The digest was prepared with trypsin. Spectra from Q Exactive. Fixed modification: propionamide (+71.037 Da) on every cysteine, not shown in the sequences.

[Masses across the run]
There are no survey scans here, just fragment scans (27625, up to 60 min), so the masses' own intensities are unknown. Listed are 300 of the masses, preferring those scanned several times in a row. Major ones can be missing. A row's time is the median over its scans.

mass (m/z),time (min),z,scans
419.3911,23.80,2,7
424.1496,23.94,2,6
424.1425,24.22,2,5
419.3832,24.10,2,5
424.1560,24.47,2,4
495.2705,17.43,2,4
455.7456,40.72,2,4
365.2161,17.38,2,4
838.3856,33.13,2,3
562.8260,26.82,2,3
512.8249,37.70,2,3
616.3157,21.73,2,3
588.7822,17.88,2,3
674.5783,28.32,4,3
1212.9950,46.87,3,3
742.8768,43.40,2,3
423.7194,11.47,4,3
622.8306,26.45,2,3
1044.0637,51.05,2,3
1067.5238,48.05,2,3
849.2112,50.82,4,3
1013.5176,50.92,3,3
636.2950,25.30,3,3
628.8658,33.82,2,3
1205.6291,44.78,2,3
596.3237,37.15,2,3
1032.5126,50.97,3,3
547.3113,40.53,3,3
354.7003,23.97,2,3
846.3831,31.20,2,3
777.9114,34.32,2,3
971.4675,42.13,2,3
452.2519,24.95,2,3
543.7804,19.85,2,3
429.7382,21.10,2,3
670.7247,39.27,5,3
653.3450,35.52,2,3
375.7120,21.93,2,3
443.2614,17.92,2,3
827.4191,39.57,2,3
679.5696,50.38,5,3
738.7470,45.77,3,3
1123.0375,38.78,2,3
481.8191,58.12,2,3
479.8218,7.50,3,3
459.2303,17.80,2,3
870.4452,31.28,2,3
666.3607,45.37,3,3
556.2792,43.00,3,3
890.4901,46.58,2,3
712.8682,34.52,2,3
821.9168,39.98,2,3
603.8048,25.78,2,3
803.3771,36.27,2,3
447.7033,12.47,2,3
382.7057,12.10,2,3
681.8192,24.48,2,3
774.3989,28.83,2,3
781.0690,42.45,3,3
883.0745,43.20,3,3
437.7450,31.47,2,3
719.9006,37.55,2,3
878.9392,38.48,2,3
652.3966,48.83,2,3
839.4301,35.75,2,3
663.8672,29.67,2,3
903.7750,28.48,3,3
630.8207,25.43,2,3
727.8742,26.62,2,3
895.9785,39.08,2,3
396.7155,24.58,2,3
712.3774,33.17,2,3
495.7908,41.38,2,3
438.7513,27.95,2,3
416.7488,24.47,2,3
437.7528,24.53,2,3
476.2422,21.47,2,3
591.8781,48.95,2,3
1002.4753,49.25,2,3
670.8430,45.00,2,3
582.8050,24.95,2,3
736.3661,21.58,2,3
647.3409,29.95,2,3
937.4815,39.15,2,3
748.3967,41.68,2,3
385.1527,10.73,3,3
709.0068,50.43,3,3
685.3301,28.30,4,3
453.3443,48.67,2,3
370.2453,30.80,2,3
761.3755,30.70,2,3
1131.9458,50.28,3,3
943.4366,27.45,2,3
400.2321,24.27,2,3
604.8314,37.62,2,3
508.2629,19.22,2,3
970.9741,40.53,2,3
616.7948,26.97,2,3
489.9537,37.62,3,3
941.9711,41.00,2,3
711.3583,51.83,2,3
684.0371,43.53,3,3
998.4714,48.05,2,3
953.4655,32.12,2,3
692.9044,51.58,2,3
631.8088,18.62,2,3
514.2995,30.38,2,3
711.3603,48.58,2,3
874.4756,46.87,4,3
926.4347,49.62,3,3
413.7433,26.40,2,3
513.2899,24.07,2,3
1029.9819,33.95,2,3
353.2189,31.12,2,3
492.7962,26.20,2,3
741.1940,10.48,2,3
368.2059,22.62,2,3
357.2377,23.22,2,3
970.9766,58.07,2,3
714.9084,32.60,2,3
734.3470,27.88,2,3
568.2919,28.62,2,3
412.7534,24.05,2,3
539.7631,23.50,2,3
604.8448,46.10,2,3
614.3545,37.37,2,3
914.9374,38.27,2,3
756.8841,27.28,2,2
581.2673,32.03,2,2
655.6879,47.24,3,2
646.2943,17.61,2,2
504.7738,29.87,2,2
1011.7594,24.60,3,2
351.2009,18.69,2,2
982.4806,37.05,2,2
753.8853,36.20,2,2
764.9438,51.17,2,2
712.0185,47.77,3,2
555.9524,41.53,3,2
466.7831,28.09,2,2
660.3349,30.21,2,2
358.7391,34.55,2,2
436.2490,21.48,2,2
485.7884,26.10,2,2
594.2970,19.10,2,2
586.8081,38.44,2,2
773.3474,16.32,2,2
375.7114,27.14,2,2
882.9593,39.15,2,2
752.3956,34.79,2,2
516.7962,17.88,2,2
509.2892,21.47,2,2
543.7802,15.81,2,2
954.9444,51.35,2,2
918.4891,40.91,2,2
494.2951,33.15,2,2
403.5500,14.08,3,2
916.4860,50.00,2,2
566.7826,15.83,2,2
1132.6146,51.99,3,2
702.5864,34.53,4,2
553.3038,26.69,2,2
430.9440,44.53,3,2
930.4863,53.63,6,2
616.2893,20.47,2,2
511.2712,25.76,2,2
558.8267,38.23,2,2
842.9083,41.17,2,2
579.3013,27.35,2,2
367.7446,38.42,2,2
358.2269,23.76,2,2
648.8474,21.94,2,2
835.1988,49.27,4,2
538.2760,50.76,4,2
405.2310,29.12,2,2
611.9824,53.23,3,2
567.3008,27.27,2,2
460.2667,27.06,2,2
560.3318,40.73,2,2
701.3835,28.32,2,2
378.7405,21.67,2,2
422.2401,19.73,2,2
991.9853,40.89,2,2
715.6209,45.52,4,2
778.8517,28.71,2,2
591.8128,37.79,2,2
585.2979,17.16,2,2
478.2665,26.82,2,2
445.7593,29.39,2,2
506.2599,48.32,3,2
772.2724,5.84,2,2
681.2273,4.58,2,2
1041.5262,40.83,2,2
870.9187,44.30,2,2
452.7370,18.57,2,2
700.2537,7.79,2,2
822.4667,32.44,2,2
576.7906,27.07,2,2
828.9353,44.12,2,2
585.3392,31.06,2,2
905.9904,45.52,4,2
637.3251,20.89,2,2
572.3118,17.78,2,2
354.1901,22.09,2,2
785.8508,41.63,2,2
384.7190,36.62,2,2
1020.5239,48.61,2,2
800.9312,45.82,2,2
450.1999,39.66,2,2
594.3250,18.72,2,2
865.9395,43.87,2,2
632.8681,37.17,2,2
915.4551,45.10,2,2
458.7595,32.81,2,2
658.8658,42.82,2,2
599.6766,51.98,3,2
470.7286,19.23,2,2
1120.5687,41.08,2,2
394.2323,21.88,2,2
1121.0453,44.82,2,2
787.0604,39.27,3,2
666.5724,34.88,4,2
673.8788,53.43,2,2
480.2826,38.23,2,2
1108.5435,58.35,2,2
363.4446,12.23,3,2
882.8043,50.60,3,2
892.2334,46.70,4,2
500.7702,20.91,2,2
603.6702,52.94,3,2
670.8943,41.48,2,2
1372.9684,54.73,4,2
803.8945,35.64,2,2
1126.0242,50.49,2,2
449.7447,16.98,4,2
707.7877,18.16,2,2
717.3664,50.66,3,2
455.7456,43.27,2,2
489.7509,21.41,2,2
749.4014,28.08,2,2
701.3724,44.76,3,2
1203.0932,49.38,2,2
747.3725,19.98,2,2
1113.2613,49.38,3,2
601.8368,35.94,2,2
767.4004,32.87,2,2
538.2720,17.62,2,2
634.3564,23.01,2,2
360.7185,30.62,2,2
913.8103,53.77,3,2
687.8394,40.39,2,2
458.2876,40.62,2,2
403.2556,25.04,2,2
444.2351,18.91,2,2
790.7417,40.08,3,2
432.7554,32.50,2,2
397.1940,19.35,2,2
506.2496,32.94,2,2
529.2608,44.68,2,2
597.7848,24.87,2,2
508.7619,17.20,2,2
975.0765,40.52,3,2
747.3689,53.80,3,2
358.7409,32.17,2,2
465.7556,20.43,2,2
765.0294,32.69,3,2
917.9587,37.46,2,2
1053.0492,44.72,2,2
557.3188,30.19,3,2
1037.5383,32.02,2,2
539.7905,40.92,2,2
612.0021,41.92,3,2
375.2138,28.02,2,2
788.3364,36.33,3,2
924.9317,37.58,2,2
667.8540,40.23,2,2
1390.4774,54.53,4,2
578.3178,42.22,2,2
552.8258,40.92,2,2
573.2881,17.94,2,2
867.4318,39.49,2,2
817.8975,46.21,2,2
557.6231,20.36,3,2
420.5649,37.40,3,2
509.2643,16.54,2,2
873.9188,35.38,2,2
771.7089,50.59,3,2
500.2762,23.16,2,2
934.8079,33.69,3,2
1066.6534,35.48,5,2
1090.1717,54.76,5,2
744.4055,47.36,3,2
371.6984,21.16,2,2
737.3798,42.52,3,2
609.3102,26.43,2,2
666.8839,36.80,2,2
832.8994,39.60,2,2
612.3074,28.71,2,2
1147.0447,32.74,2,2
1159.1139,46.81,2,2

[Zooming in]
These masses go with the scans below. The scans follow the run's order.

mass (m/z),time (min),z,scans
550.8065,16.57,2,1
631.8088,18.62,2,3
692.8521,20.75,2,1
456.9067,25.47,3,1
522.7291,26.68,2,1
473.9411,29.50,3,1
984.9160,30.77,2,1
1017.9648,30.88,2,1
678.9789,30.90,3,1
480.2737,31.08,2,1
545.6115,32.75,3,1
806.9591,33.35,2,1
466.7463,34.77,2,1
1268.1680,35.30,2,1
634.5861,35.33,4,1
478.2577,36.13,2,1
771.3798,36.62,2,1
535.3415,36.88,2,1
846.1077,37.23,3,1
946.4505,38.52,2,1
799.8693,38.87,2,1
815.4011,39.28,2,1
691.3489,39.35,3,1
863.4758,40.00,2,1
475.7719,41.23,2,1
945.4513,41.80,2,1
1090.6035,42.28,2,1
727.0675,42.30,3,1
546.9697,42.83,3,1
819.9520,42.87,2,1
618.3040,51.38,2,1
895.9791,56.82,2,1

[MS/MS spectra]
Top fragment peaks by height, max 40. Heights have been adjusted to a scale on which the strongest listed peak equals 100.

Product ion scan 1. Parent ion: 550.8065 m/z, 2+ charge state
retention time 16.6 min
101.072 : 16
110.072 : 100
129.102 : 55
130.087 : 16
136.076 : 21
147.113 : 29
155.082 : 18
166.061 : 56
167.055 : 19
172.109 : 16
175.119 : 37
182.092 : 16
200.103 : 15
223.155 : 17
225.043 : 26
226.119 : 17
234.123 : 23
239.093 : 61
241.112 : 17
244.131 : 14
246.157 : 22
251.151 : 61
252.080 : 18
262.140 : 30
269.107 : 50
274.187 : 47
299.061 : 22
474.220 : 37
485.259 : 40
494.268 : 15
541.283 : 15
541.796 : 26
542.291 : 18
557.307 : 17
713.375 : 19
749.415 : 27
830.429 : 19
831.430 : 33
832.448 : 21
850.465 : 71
Identified fragments:
mz,ion
175.119,y1 +R
749.415,y7
850.465,y8 +T
494.268,y9^2 +H
251.151,b2 +IH
832.448,y8-H2O
485.259,y9-H2O^2
223.155,a2
541.796,parent-H2O^2
542.291,parent-NH3^2
110.072,H immonium
Peptide candidates:
  IHTTTISATR	favoured

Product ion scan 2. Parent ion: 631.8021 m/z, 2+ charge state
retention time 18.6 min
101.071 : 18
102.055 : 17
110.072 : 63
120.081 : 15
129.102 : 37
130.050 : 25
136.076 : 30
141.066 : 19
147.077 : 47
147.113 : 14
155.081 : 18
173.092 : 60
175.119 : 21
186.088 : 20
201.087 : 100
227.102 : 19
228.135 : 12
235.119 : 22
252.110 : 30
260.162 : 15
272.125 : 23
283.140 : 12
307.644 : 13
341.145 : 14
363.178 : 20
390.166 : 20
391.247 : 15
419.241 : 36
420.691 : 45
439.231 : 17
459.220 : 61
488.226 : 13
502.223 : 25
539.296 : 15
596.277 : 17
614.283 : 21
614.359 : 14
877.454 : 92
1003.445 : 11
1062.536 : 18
Identified fragments:
mz,ion
147.077,y1 +Q
260.162,y2 +L
252.110,b2 +HN
614.283,b5 +PHQ
307.644,b5^2
420.691,b7^2 +PE
1003.445,b8 +Y
502.223,b8^2
130.050,y1-NH3
363.178,internal PHQ
390.166,internal PEY
101.071,Q immonium
102.055,E immonium
110.072,H immonium
136.076,Y immonium
Peptide candidates:
  HNPHQPEYLQ	secure

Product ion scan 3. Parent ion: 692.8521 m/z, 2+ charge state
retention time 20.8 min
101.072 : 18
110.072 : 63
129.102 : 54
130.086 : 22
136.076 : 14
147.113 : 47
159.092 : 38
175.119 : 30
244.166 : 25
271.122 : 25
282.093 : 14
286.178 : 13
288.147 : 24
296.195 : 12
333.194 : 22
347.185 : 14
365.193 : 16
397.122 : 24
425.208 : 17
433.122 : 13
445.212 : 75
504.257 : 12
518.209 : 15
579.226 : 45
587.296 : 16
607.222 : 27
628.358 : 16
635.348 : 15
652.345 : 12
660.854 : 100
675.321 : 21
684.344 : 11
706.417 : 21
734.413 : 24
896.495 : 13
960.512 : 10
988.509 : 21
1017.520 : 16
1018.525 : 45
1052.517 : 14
Identified fragments:
mz,ion
147.113,y1 +K
333.194,y2 +W
504.257,y4 +GN
960.512,y8
288.147,b2 +MR
425.208,b3 +H
635.348,b5 +PL
734.413,b6 +V
1052.517,b9 +M[Oxidation]GN
129.102,y1-H2O
130.086,y1-NH3
587.296,y5-CH4SO
896.495,y8-CH4SO
271.122,b2-NH3
988.509,b9-CH4SO
706.417,a6
660.854,parent-CH4SO^2
684.344,parent-NH3^2
110.072,H immonium
159.092,W immonium
Peptide candidates:
  MRHPLVM[Oxidation]GNWK	secure

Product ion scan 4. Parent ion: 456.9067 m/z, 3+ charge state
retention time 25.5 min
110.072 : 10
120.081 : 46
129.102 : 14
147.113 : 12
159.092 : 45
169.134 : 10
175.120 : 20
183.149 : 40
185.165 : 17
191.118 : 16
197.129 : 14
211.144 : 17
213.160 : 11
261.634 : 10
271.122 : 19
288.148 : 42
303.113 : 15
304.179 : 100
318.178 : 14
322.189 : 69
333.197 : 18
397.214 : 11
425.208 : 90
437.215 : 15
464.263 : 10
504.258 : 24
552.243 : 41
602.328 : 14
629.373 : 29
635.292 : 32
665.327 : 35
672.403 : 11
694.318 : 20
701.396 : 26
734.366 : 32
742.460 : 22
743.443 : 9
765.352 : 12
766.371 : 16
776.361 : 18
Compared with scan 3, the neutral mass is about 15.99 Da lighter. The peaks in common include scan 3's b2, b3, y1, y2 and y4.
Identified fragments:
mz,ion
147.113,y1 +K
333.197,y2 +W
504.258,y4 +GN
635.292,y5 +M
734.366,y6 +V
288.148,b2 +MR
425.208,b3 +H
261.634,b4^2 +P
318.178,b5^2 +L
129.102,y1-H2O
271.122,b2-NH3
397.214,a3
303.113,internal MGN
110.072,H immonium
159.092,W immonium
Peptide candidates:
  MRHPLVMGNWK	secure

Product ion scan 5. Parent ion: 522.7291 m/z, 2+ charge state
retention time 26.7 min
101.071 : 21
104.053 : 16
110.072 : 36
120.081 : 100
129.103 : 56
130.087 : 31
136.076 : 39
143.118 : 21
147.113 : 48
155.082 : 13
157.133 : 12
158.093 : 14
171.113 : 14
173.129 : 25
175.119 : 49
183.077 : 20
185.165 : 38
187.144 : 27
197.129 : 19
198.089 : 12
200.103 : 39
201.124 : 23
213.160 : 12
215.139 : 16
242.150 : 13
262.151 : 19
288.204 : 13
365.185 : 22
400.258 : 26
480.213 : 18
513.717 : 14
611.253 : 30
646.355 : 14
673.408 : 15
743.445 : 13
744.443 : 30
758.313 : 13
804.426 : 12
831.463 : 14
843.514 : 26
Identified fragments:
mz,ion
147.113,y1 +K
365.185,y3 +SM
480.213,y4 +D
611.253,y5 +M
129.103,y1-H2O
130.087,y1-NH3
198.089,b2-H2O
101.071,a1
104.053,M immonium
120.081,F immonium
Peptide candidates:
  QSAFMDSMK	secure

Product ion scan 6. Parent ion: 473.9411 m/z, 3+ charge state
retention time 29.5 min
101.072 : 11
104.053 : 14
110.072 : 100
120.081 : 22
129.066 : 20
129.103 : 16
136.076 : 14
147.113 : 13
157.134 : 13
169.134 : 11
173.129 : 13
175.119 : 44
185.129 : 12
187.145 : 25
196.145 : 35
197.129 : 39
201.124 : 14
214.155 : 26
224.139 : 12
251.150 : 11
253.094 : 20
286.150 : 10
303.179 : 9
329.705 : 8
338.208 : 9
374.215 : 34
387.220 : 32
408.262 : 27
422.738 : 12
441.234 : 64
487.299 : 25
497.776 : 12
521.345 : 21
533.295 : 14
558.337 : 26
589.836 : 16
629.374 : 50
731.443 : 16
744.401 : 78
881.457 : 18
Identified fragments: no assignments
Peptide candidates: not identified

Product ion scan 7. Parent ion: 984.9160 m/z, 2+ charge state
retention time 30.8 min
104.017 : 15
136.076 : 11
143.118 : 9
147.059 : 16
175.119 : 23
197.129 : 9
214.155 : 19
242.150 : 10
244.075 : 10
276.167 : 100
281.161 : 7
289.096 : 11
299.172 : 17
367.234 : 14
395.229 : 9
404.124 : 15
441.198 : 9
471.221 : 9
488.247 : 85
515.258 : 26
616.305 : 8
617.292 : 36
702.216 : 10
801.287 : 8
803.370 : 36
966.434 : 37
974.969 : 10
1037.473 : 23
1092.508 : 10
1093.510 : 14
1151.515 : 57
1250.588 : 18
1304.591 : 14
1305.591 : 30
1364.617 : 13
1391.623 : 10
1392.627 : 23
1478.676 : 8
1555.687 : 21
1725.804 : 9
Identified fragments:
mz,ion
175.119,y1 +R
276.167,y2 +T
488.247,y4 +PD
617.292,y5 +E
803.370,y6 +W
966.434,y7 +Y
1037.473,y8 +A
1151.515,y9 +N
1250.588,y10 +V
1364.617,y11 +N
1478.676,y12 +N
289.096,b2 +CN
404.124,b3 +D
471.221,y4-NH3
702.216,b6-NH3
801.287,b7-NH3
147.059,a1
136.076,Y immonium
Peptide candidates:
  CNDSNNVNAYWEPDTR	secure

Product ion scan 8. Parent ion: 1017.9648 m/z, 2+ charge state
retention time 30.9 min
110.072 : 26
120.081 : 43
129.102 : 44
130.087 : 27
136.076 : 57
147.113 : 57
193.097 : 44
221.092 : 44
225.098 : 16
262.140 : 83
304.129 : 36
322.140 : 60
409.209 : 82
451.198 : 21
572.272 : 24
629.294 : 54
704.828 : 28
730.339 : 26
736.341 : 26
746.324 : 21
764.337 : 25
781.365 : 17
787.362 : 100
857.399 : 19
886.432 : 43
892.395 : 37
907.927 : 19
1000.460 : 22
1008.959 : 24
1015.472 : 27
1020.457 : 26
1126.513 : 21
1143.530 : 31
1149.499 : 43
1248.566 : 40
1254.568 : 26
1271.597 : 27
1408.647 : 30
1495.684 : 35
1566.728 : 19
Identified fragments:
mz,ion
147.113,y1 +K
262.140,y2 +D
409.209,y3 +F
572.272,y4 +Y
629.294,y5 +G
730.339,y6 +T
787.362,y7 +G
886.432,y8 +V
1015.472,y9 +E
1143.530,y10 +Q
1271.597,y11 +Q
1408.647,y12 +H
704.828,y12^2
1495.684,y13 +S
1566.728,y14 +A
857.399,y15^2 +F
907.927,y16^2 +T
221.092,b2 +GY
322.140,b3 +T
764.337,b7
892.395,b8 +Q
1020.457,b9 +Q
1149.499,b10 +E
1248.566,b11 +V
129.102,y1-H2O
130.087,y1-NH3
1126.513,y10-NH3
1254.568,y11-NH3
304.129,b3-H2O
451.198,b4-H2O
746.324,b7-H2O
193.097,a2
736.341,a7
1008.959,parent-H2O^2
225.098,internal SH
110.072,H immonium
120.081,F immonium
136.076,Y immonium
Peptide candidates:
  GYTFASHQQEVGTGYFDK	secure

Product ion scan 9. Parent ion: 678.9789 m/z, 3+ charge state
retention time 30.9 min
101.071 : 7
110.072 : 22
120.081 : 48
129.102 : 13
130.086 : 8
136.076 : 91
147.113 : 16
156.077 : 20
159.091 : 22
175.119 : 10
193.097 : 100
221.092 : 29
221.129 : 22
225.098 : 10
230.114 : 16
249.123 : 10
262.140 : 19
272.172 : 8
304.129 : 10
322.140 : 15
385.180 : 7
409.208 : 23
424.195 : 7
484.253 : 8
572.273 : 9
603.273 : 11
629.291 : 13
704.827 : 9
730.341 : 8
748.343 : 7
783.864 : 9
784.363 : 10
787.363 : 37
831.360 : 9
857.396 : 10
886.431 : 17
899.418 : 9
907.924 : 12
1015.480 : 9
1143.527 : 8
The same neutral mass as scan 8, in a different charge state and at about the same time. Recurring here: that scan's y6, y7, y8, y9, y10, y12^2, y15^2 and y16^2.
Identified fragments:
mz,ion
147.113,y1 +K
262.140,y2 +D
409.208,y3 +F
572.273,y4 +Y
629.291,y5 +G
730.341,y6 +T
787.363,y7 +G
886.431,y8 +V
1015.480,y9 +E
1143.527,y10 +Q
704.827,y12^2 +HQ
748.343,y13^2 +S
783.864,y14^2 +A
857.396,y15^2 +F
907.924,y16^2 +T
221.092,b2 +GY
322.140,b3 +T
129.102,y1-H2O
130.086,y1-NH3
385.180,y7-H2O^2
304.129,b3-H2O
193.097,a2
221.129,internal TF-CO
225.098,internal SH
249.123,internal TF
424.195,internal ASHQ
101.071,Q immonium
110.072,H immonium
120.081,F immonium
136.076,Y immonium
784.363,y14^2 isotope
Peptide candidates:
  GYTFASHQQEVGTGYFDK	secure

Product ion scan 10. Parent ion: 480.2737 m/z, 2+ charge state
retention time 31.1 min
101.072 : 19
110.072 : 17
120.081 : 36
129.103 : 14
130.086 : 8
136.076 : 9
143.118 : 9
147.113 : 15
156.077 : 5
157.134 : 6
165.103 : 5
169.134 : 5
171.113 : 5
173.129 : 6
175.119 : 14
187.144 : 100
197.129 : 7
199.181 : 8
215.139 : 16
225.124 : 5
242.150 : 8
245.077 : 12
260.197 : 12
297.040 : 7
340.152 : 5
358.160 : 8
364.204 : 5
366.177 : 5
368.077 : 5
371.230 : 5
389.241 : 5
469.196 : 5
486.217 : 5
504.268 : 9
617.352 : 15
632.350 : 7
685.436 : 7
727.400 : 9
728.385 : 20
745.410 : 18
Identified fragments:
mz,ion
147.113,y1 +K
260.197,y2 +L
389.241,y3 +E
504.268,y4 +D
617.352,y5 +L
745.410,y6 +Q
215.139,b2 +TL
129.103,y1-H2O
130.086,y1-NH3
371.230,y3-H2O
727.400,y6-H2O
728.385,y6-NH3
364.204,y6-H2O^2
197.129,b2-H2O
187.144,a2
242.150,internal LQ
245.077,internal DE
340.152,internal LDE-H2O
358.160,internal LDE
486.217,internal QLDE
101.072,Q immonium
Peptide candidates:
  TLQLDELK	secure

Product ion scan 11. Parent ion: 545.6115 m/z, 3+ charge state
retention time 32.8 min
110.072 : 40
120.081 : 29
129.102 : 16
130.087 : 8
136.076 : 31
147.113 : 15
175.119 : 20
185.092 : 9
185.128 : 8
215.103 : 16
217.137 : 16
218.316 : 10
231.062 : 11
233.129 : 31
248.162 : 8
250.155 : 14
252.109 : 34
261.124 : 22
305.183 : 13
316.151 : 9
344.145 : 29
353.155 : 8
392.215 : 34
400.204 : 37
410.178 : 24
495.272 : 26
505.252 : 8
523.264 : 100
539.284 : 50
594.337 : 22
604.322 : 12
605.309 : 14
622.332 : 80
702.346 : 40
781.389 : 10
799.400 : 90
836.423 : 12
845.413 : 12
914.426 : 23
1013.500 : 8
Identified fragments:
mz,ion
147.113,y1 +K
248.162,y2 +T
305.183,y3 +G
392.215,y4 +S
539.284,y5 +F
702.346,y6 +Y
799.400,y7 +P
400.204,y7^2
914.426,y8 +D
1013.500,y9 +V
252.109,b2 +HN
353.155,b3 +T
410.178,b4 +G
523.264,b5 +L
622.332,b6 +V
836.423,b8 +VD
129.102,y1-H2O
130.087,y1-NH3
781.389,y7-H2O
505.252,b5-H2O
604.322,b6-H2O
605.309,b6-NH3
495.272,a5
594.337,a6
215.103,internal VD
233.129,internal PY-CO
261.124,internal PY
110.072,H immonium
120.081,F immonium
136.076,Y immonium
Peptide candidates:
  HNTGLVVDPYFSGTK	secure

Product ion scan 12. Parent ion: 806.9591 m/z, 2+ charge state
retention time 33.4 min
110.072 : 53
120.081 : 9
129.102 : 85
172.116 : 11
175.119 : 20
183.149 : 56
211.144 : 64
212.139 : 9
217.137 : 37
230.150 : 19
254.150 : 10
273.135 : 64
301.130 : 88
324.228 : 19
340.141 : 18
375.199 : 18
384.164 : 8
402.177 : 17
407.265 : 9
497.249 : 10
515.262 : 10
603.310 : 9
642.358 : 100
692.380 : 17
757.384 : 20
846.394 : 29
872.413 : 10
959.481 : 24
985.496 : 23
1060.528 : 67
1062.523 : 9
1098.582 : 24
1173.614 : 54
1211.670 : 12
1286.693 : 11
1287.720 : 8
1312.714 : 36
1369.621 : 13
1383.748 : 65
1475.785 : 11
Identified fragments:
mz,ion
175.119,y1 +R
375.199,y3 +AE
603.310,y5 +LD
846.394,y7 +NE
959.481,y8 +I
1060.528,y9 +T
1173.614,y10 +I
1286.693,y11 +I
1383.748,y12 +P
692.380,y12^2
230.150,b2 +TK
212.139,b2-H2O
324.228,internal PII
Peptide candidates:
  TKPIITINELDAER	probable

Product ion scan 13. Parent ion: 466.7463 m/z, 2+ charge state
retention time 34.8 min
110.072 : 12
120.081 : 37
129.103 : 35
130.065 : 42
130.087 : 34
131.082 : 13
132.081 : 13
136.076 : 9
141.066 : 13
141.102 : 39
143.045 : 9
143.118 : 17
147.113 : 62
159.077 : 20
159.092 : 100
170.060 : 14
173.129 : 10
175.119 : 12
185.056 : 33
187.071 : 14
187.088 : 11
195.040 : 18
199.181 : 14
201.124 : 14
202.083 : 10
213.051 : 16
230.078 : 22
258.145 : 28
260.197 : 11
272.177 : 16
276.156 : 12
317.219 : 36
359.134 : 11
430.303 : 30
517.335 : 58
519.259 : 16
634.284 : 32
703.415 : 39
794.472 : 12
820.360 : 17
Identified fragments:
mz,ion
147.113,y1 +K
260.197,y2 +I
317.219,y3 +G
430.303,y4 +L
517.335,y5 +S
703.415,y6 +W
230.078,b2 +DN
129.103,y1-H2O
130.087,y1-NH3
213.051,b2-NH3
202.083,a2
173.129,internal SL-CO
201.124,internal SL
258.145,internal SLG
159.092,W immonium
Peptide candidates:
  DNWSLGIK	secure

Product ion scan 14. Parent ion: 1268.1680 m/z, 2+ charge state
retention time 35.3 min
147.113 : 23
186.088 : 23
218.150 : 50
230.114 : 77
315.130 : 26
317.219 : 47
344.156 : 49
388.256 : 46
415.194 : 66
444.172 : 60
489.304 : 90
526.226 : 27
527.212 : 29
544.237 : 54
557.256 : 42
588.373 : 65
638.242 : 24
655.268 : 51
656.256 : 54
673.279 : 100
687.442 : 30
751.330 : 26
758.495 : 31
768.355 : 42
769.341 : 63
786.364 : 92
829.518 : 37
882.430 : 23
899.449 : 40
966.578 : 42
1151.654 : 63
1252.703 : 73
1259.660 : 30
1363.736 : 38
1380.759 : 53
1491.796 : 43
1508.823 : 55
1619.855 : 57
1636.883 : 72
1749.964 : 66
Identified fragments:
mz,ion
147.113,y1 +K
218.150,y2 +A
317.219,y3 +V
388.256,y4 +A
489.304,y5 +T
588.373,y6 +V
687.442,y7 +V
829.518,y9 +AA
966.578,y10 +H
1151.654,y13 +GGA
1252.703,y14 +T
1380.759,y15 +Q
1508.823,y16 +Q
1636.883,y17 +Q
1749.964,y18 +I
230.114,b2 +TQ
344.156,b3 +N
415.194,b4 +A
544.237,b5 +E
673.279,b6 +E
786.364,b7 +I
899.449,b8 +I
1363.736,y15-NH3
1491.796,y16-NH3
1619.855,y17-NH3
526.226,b5-H2O
527.212,b5-NH3
655.268,b6-H2O
656.256,b6-NH3
768.355,b7-H2O
769.341,b7-NH3
1259.660,parent-NH3^2
186.088,internal NA
315.130,internal NAE
444.172,internal NAEE
Peptide candidates:
  TQNAEEIIQQQTGGAHAAVVTAVAK	secure

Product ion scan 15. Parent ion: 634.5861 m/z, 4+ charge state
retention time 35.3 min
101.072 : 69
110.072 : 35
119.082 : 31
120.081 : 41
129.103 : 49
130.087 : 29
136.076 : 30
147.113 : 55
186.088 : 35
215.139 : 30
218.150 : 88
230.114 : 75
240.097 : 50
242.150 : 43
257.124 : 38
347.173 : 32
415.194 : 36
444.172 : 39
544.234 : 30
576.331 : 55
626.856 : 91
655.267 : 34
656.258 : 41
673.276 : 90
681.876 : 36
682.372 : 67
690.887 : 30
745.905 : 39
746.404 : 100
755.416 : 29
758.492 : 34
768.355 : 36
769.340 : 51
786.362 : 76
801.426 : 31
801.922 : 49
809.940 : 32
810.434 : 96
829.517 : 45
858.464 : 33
Same neutral mass as scan 14, at another charge and at about the same time. The peaks in common include that scan's b2, b4, b5, b6, b7, y1, y2 and y9.
Identified fragments:
mz,ion
147.113,y1 +K
218.150,y2 +A
829.517,y9
576.331,y13^2
626.856,y14^2 +T
690.887,y15^2 +Q
230.114,b2 +TQ
415.194,b4 +NA
544.234,b5 +E
673.276,b6 +E
786.362,b7 +I
129.103,y1-H2O
130.087,y1-NH3
681.876,y15-H2O^2
682.372,y15-NH3^2
745.905,y16-H2O^2
746.404,y16-NH3^2
809.940,y17-H2O^2
810.434,y17-NH3^2
655.267,b6-H2O
656.258,b6-NH3
768.355,b7-H2O
769.340,b7-NH3
186.088,internal NA
242.150,internal IQ
257.124,internal QQ
444.172,internal NAEE
101.072,Q immonium
110.072,H immonium
Peptide candidates:
  TQNAEEIIQQQTGGAHAAVVTAVAK	secure

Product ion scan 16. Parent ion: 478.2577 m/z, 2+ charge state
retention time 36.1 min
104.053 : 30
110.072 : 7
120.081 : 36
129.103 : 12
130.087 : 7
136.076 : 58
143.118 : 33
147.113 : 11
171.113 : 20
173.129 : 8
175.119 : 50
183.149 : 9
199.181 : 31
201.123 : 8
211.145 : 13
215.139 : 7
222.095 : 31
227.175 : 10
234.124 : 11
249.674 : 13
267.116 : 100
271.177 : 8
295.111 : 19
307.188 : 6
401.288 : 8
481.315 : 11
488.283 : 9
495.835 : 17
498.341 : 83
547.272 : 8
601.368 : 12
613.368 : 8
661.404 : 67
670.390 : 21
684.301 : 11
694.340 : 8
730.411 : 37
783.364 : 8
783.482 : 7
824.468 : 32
Identified fragments:
mz,ion
175.119,y1 +R
401.288,y3 +LI
498.341,y4 +P
249.674,y4^2
661.404,y5 +Y
824.468,y6 +Y
295.111,b2 +MY
271.177,y2-NH3
481.315,y4-NH3
267.116,a2
183.149,internal PL-CO
199.181,internal LI-CO
211.145,internal PL
227.175,internal LI
104.053,M immonium
136.076,Y immonium
Peptide candidates:
  MYYPLIR	secure

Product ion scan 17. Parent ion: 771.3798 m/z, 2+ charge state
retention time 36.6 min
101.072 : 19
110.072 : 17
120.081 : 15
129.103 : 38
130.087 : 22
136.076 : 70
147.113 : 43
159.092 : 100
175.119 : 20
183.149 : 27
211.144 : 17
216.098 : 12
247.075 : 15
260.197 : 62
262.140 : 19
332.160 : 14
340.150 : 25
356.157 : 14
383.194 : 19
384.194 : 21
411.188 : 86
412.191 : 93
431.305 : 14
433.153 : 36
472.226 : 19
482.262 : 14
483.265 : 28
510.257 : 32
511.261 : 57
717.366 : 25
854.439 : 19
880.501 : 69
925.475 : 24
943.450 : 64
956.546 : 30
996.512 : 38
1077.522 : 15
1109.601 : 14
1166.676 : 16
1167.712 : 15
Identified fragments:
mz,ion
147.113,y1 +K
262.140,y2 +D
854.439,y7
925.475,y8 +A
996.512,y9 +A
1109.601,y10 +L
247.075,b2 +MD
433.153,b3 +W
129.103,y1-H2O
130.087,y1-NH3
101.072,Q immonium
110.072,H immonium
159.092,W immonium
Peptide candidates:
  MDWLAAHDVQLDK	secure

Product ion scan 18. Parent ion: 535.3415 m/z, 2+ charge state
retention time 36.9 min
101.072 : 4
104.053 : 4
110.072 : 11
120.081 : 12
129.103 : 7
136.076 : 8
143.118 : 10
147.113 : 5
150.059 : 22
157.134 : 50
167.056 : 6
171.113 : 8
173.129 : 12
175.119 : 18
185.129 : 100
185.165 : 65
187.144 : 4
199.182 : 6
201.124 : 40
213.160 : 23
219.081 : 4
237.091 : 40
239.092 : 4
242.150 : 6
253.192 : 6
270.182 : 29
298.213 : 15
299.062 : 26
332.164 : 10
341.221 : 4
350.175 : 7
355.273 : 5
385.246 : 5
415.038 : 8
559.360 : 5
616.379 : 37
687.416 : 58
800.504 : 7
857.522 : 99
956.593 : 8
Identified fragments:
mz,ion
175.119,y1 +R
559.360,y5
616.379,y6 +G
687.416,y7 +A
800.504,y8 +L
857.522,y9 +G
956.593,y10 +V
213.160,b2 +LV
270.182,b3 +G
185.165,a2
143.118,internal GL-CO
157.134,internal LA-CO
171.113,internal GL
185.129,internal LA
242.150,internal GLA
298.213,internal ALI
341.221,internal VGLA
385.246,internal SALI
Peptide candidates:
  LVGLAGSALIR	secure

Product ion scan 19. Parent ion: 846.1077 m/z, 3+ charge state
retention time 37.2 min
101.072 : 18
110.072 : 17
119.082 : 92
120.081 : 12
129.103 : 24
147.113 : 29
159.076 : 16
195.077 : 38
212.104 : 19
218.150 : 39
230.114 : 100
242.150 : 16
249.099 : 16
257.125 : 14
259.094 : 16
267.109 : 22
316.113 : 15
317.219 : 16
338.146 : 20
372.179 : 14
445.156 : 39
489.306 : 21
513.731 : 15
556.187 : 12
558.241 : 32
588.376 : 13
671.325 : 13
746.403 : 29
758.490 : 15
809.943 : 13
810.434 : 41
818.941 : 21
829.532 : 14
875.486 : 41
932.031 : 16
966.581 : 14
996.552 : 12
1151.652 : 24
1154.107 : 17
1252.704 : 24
Against scan 14, this peptide measures about 0.98 Da heavier. Shared peaks include scan 14's y1, y2, y3, y5, y6, y10, y13 and y14.
Identified fragments:
mz,ion
147.113,y1 +K
218.150,y2 +A
317.219,y3 +V
489.306,y5 +TA
588.376,y6 +V
758.490,y8 +AV
966.581,y10 +HA
1151.652,y13 +GGA
1252.704,y14 +T
818.941,y17^2 +QQQ
875.486,y18^2 +I
932.031,y19^2 +I
996.552,y20^2 +E
1154.107,y23^2 +N[Deamidated]AE
230.114,b2 +TQ
129.103,y1-H2O
746.403,y16-NH3^2
809.943,y17-H2O^2
810.434,y17-NH3^2
212.104,b2-H2O
159.076,internal TG
242.150,internal IQ
257.125,internal QQ
259.094,internal EE
316.113,internal N[Deamidated]AE
372.179,internal EEI
445.156,internal N[Deamidated]AEE
101.072,Q immonium
110.072,H immonium
Peptide candidates:
  TQN[Deamidated]AEEIIQQQTGGAHAAVVTAVAK	probable

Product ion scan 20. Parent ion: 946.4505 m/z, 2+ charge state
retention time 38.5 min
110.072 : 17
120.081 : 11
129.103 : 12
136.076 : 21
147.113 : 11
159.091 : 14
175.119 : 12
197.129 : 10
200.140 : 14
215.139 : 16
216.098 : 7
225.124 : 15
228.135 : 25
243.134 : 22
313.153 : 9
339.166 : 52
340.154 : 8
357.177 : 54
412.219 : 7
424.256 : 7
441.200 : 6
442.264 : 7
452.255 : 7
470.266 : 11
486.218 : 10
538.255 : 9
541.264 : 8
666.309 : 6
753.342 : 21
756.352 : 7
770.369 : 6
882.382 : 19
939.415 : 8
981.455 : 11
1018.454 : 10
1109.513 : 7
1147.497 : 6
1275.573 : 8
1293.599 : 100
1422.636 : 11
Identified fragments:
mz,ion
147.113,y1 +K
538.255,y4 +FDE
666.309,y5 +Q
753.342,y6 +S
882.382,y7 +E
981.455,y8 +V
1109.513,y9 +Q
1293.599,y11 +PS
1422.636,y12 +E
243.134,b2 +EL
357.177,b3 +N
470.266,b4 +L
129.103,y1-H2O
225.124,b2-H2O
339.166,b3-H2O
340.154,b3-NH3
452.255,b4-H2O
215.139,a2
442.264,a4
200.140,internal LN-CO
216.098,internal SQ
228.135,internal LN
313.153,internal PSQ
412.219,internal PSQV
541.264,internal PSQVE
120.081,F immonium
Peptide candidates:
  ELNLEPSQVESQFDEK	secure

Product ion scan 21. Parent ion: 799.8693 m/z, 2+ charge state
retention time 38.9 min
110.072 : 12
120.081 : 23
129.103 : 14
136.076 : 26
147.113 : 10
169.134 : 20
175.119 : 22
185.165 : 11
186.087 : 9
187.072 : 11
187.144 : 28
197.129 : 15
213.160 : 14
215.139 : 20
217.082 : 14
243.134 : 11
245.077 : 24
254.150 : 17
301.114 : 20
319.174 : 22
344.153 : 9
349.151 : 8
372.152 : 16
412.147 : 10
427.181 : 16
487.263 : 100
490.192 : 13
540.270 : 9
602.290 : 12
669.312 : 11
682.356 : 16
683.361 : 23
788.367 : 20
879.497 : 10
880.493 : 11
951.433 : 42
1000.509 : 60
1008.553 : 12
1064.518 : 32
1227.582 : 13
Identified fragments:
mz,ion
175.119,y1 +R
487.263,y4 +PQS
602.290,y5 +D
788.367,y6 +W
951.433,y7 +Y
1064.518,y8 +L
1227.582,y9 +Y
187.072,b2 +GE
301.114,b3 +N
372.152,b4 +A
349.151,internal NAY
136.076,Y immonium
Peptide candidates:
  GENAYLYWDPQSR	secure

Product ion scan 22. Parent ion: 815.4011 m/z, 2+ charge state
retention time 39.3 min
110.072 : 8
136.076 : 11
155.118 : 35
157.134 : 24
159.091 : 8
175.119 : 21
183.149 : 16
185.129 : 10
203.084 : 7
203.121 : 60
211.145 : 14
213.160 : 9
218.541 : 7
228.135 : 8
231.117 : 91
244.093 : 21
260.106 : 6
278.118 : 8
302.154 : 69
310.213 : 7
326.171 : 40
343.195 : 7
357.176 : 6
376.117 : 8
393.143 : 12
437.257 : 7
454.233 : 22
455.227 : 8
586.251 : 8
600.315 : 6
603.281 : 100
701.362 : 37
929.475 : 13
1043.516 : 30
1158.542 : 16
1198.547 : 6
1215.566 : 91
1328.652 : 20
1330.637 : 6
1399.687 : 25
Identified fragments:
mz,ion
175.119,y1 +R
600.315,y4 +YYV
701.362,y5 +T
929.475,y7 +ID
1043.516,y8 +N
1158.542,y9 +D
1215.566,y10 +G
1328.652,y11 +I
1399.687,y12 +A
231.117,b2 +VM
302.154,b3 +A
1198.547,y10-NH3
203.121,a2
157.134,internal AI-CO
185.129,internal AI
203.084,internal MA
228.135,internal NI
357.176,internal AIGD
136.076,Y immonium
Peptide candidates:
  VMAIGDNIDTYYVR	secure

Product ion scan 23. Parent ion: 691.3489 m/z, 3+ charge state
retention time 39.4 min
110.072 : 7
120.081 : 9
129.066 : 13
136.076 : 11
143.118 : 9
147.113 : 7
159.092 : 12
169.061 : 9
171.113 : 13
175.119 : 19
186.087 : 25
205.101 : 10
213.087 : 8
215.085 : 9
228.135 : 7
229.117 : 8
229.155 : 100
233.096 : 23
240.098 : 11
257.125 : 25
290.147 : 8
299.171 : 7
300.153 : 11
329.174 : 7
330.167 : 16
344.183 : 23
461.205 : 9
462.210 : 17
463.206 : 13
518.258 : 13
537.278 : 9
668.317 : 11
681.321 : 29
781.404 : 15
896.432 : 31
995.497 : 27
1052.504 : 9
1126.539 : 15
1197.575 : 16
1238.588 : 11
Identified fragments:
mz,ion
175.119,y1 +R
290.147,y2 +D
518.258,y4 +VE
681.321,y5 +Y
1052.504,y9
1238.588,y10 +W
240.098,b2-H2O
110.072,H immonium
136.076,Y immonium
159.092,W immonium
Peptide candidates:
  EQLLNHVWGTNVYVEDR	probable
Probably co-isolated: GQAMVDLMAQYR, charge 2, m/z 691.83; its peaks: b2 186.087, b3 257.125, y4 537.278, y5 668.317, y6 781.404, y7 896.432, y8 995.497, y9 1126.539, y10 1197.575

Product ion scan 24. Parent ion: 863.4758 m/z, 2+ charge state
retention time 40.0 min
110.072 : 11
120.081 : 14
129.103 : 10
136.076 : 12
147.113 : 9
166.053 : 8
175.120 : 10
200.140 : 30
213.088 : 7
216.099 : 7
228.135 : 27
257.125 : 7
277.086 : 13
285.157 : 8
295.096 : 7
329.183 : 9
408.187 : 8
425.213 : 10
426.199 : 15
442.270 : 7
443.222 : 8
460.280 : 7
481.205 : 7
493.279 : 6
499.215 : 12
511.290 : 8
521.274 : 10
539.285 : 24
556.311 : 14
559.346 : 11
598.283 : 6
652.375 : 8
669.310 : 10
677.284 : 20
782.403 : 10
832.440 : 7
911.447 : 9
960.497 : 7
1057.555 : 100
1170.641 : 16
Identified fragments:
mz,ion
147.113,y1 +K
460.280,y4 +ALE
559.346,y5 +V
832.440,y8 +TGD
960.497,y10 +GA
1057.555,y11 +P
1170.641,y12 +L
228.135,b2 +NI
285.157,b3 +G
443.222,b5 +SA
556.311,b6 +L
129.103,y1-H2O
442.270,y4-H2O
425.213,b5-H2O
426.199,b5-NH3
539.285,b6-NH3
652.375,b7-NH3
200.140,a2
216.099,internal GSA
329.183,internal IGSA
499.215,internal PGATGD
Peptide candidates:
  NIGSALLPGATGDVALEK	secure

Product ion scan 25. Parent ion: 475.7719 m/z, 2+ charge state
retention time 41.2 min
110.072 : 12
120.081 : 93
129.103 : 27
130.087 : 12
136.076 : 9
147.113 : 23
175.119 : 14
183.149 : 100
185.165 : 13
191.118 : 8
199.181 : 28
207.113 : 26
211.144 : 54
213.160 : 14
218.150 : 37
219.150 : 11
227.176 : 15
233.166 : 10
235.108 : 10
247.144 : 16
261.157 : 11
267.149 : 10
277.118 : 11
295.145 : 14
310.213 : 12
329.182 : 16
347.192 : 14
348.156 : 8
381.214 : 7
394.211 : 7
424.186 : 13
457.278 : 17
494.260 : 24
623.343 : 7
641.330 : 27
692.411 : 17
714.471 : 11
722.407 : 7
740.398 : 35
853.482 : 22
Identified fragments:
mz,ion
147.113,y1 +K
218.150,y2 +A
347.192,y3 +E
494.260,y4 +F
641.330,y5 +F
740.398,y6 +V
853.482,y7 +L
211.144,b2 +PL
310.213,b3 +V
457.278,b4 +F
129.103,y1-H2O
130.087,y1-NH3
329.182,y3-H2O
183.149,a2
185.165,internal LV-CO
213.160,internal LV
219.150,internal VF-CO
247.144,internal VF
267.149,internal FF-CO
277.118,internal FE
295.145,internal FF
348.156,internal FEA
394.211,internal VFF
424.186,internal FFE
120.081,F immonium
Peptide candidates:
  PLVFFEAK	secure

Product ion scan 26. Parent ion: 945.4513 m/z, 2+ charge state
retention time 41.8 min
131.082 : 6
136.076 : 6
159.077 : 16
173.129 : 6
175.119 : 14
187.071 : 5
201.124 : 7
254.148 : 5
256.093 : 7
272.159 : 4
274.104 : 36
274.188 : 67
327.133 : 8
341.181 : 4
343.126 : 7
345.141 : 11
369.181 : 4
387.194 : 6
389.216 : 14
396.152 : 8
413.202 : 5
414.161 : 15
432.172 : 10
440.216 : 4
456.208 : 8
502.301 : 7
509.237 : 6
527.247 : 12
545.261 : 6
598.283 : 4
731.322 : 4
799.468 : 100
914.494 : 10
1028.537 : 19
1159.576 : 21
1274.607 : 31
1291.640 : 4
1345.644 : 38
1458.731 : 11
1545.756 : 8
Identified fragments:
mz,ion
175.119,y1 +R
274.188,y2 +V
389.216,y3 +D
502.301,y4 +L
799.468,y7 +PSL
914.494,y8 +D
1028.537,y9 +N
1159.576,y10 +M
1274.607,y11 +D
1345.644,y12 +A
1458.731,y13 +L
1545.756,y14 +S
159.077,b2 +SA
274.104,b3 +D
345.141,b4 +A
432.172,b5 +S
545.261,b6 +L
731.322,b8 +AD
256.093,b3-H2O
327.133,b4-H2O
414.161,b5-H2O
527.247,b6-H2O
598.283,b7-H2O
131.082,a2
173.129,internal SL-CO
187.071,internal AD
201.124,internal SL
254.148,internal ASL-H2O
272.159,internal ASL
413.202,internal DPSL
Peptide candidates:
  SADASLADMNDPSLLDVR	secure

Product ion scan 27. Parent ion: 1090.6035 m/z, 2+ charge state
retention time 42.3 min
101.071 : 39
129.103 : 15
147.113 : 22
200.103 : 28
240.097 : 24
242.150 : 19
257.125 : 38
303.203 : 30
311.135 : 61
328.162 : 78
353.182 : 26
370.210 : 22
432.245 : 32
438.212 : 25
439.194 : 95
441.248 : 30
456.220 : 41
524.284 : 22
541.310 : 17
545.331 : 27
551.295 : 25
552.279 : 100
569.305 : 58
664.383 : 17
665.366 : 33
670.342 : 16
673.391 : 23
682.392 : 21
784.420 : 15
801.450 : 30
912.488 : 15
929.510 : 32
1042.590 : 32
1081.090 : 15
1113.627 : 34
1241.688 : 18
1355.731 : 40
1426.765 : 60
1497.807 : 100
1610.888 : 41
Identified fragments:
mz,ion
147.113,y1 +K
303.203,y3 +GV
432.245,y4 +E
545.331,y5 +L
673.391,y6 +Q
801.450,y7 +Q
929.510,y8 +Q
1042.590,y9 +L
1113.627,y10 +A
1241.688,y11 +Q
1355.731,y12 +N
1426.765,y13 +A
1497.807,y14 +A
1610.888,y15 +I
200.103,b2 +QA
328.162,b3 +Q
456.220,b4 +Q
569.305,b5 +L
682.392,b6 +I
129.103,y1-H2O
784.420,y7-NH3
912.488,y8-NH3
311.135,b3-NH3
438.212,b4-H2O
439.194,b4-NH3
551.295,b5-H2O
552.279,b5-NH3
664.383,b6-H2O
665.366,b6-NH3
101.071,a1
541.310,a5
1081.090,parent-H2O^2
242.150,internal QL
257.125,internal QQ
370.210,internal QQL
441.248,internal AQQL
Peptide candidates:
  QAQQLIAANQALQQQLEGVK via the M+1 peak	secure

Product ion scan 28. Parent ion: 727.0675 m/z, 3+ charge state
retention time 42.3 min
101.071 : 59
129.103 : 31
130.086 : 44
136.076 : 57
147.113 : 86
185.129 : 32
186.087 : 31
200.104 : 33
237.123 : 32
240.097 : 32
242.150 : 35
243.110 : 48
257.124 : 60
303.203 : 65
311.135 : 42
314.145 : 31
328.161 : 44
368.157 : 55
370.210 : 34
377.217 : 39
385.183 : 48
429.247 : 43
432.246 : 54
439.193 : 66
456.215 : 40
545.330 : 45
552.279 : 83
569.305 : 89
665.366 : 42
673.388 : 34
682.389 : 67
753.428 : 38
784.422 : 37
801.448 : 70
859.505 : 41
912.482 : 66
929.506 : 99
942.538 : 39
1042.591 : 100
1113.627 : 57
Identified fragments:
mz,ion
147.113,y1 +K
303.203,y3 +GV
432.246,y4 +E
545.330,y5 +L
673.388,y6 +Q
801.448,y7 +Q
929.506,y8 +Q
1042.591,y9 +L
1113.627,y10 +A
200.104,b2 +QA
328.161,b3 +Q
569.305,b5 +QL
682.389,b6 +I
753.428,b7 +A
129.103,y1-H2O
130.086,y1-NH3
784.422,y7-NH3
912.482,y8-NH3
311.135,b3-NH3
439.193,b4-NH3
552.279,b5-NH3
665.366,b6-NH3
101.071,a1
185.129,internal IA
186.087,internal AN
242.150,internal QL
243.110,internal NQ
257.124,internal QQ
314.145,internal ANQ
370.210,internal QQL
385.183,internal QQQ
Peptide candidates:
  QAQQLIAANQALQQQLEGVK	secure

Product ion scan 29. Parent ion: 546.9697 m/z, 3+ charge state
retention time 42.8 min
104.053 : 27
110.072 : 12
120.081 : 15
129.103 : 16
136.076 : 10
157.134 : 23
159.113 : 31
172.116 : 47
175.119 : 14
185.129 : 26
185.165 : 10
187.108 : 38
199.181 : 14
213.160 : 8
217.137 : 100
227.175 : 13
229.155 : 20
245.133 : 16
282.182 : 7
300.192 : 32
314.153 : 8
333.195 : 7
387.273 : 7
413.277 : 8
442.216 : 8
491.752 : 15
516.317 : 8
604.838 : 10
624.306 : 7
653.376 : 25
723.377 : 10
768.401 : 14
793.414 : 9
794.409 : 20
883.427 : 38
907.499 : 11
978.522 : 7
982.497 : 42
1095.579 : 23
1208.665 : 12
Identified fragments:
mz,ion
175.119,y1 +R
387.273,y3 +LV
516.317,y4 +E
653.376,y5 +H
768.401,y6 +D
883.427,y7 +D
442.216,y7^2
982.497,y8 +V
491.752,y8^2
1095.579,y9 +L
1208.665,y10 +L
604.838,y10^2
245.133,b2 +MI
314.153,b3-H2O
217.137,a2
159.113,internal SV-CO
185.165,internal VL-CO
187.108,internal SV
199.181,internal LL-CO
213.160,internal VL
227.175,internal LL
282.182,internal ISV-H2O
300.192,internal ISV
413.277,internal ISVL
104.053,M immonium
110.072,H immonium
Peptide candidates:
  MISVLLVDDHELVR	secure

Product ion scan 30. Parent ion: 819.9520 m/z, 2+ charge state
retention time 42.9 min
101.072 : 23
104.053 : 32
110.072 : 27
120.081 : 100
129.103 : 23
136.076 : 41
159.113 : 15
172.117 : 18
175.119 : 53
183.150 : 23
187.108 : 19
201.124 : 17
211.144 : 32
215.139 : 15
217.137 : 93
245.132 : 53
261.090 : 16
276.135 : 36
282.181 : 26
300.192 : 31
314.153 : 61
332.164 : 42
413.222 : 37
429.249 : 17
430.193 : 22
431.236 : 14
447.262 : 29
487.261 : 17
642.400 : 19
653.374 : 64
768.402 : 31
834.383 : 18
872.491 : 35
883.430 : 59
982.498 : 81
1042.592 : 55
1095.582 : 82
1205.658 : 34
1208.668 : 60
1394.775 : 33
The same neutral mass as scan 29, in a different charge state and at about the same time. Recurring here: that scan's b2, y1, y5, y6, y7, y8, y9 and y10.
Identified fragments:
mz,ion
175.119,y1 +R
653.374,y5
768.402,y6 +D
883.430,y7 +D
982.498,y8 +V
1095.582,y9 +L
1208.668,y10 +L
1394.775,y12 +SV
245.132,b2 +MI
332.164,b3 +S
431.236,b4 +V
314.153,b3-H2O
413.222,b4-H2O
217.137,a2
159.113,internal SV-CO
187.108,internal SV
201.124,internal IS
282.181,internal ISV-H2O
300.192,internal ISV
104.053,M immonium
110.072,H immonium
Peptide candidates:
  MISVLLVDDHELVR	secure

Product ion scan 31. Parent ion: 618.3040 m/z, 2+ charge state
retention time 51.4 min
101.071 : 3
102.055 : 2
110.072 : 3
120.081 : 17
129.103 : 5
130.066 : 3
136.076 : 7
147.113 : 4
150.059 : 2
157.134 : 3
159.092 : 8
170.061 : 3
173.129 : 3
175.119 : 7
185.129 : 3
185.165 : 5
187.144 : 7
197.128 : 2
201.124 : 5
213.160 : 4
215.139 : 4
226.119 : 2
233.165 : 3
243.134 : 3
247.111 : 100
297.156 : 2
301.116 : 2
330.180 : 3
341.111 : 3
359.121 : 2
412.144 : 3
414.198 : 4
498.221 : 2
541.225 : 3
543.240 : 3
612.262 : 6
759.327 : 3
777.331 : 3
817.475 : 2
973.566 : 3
Identified fragments:
mz,ion
150.059,y1 +M
247.111,y2 +P
777.331,b8
330.180,b3-H2O
759.327,b8-H2O
157.134,internal AL-CO
173.129,internal SL-CO
185.129,internal AL
185.165,internal LV-CO
197.128,internal VP
201.124,internal SL
213.160,internal LV
215.139,internal LE-CO
243.134,internal LE
301.116,internal GGDA
359.121,internal EGGD
102.055,E immonium
120.081,F immonium
Peptide candidates:
  FSLEGGDALVPM	uncertain

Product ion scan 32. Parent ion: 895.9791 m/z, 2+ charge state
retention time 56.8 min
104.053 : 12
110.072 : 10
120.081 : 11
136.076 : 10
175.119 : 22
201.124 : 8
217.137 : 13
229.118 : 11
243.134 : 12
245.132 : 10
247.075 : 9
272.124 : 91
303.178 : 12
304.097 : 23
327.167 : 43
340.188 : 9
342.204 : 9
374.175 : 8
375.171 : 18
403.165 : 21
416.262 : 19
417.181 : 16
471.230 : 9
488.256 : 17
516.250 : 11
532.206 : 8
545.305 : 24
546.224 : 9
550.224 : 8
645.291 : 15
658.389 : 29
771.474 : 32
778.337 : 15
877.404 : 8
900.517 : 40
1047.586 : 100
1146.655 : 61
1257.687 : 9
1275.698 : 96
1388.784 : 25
Identified fragments:
mz,ion
175.119,y1 +R
303.178,y2 +Q
416.262,y3 +I
545.305,y4 +E
658.389,y5 +I
771.474,y6 +I
900.517,y7 +E
1047.586,y8 +F
1146.655,y9 +V
1275.698,y10 +E
1388.784,y11 +I
272.124,b3 +VGD
403.165,b4 +M
516.250,b5 +I
645.291,b6 +E
1257.687,y10-H2O
375.171,a4
488.256,a5
201.124,internal EV-CO
217.137,internal MI-CO
229.118,internal EV
243.134,internal IE
245.132,internal MI
247.075,internal DM
304.097,internal GDM
342.204,internal IEV
374.175,internal MIE
417.181,internal GDMI
104.053,M immonium
120.081,F immonium
Peptide candidates:
  VGDMIEVFEIIEIQR	probable

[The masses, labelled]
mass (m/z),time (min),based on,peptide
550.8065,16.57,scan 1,IHTTTISATR (uncertain)
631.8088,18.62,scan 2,HNPHQPEYLQ
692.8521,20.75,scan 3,MRHPLVM[Oxidation]GNWK
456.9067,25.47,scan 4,MRHPLVMGNWK
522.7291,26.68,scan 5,QSAFMDSMK
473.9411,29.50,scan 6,unknown
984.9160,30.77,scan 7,CNDSNNVNAYWEPDTR
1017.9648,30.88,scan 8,GYTFASHQQEVGTGYFDK
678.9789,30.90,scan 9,GYTFASHQQEVGTGYFDK
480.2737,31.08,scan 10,TLQLDELK
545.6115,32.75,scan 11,HNTGLVVDPYFSGTK
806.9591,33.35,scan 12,TKPIITINELDAER
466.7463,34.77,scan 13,DNWSLGIK
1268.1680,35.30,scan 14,TQNAEEIIQQQTGGAHAAVVTAVAK
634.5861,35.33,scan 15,TQNAEEIIQQQTGGAHAAVVTAVAK
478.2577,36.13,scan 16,MYYPLIR
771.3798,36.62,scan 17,MDWLAAHDVQLDK
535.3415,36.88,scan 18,LVGLAGSALIR
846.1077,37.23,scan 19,TQN[Deamidated]AEEIIQQQTGGAHAAVVTAVAK
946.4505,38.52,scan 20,ELNLEPSQVESQFDEK
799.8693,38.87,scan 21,GENAYLYWDPQSR
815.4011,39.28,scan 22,VMAIGDNIDTYYVR
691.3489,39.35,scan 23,EQLLNHVWGTNVYVEDR
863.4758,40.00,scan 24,NIGSALLPGATGDVALEK
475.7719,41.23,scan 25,PLVFFEAK
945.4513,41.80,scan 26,SADASLADMNDPSLLDVR
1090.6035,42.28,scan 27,QAQQLIAANQALQQQLEGVK via the M+1 peak
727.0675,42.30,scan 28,QAQQLIAANQALQQQLEGVK
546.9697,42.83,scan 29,MISVLLVDDHELVR
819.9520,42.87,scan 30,MISVLLVDDHELVR
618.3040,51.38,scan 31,FSLEGGDALVPM (uncertain)
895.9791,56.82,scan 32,VGDMIEVFEIIEIQR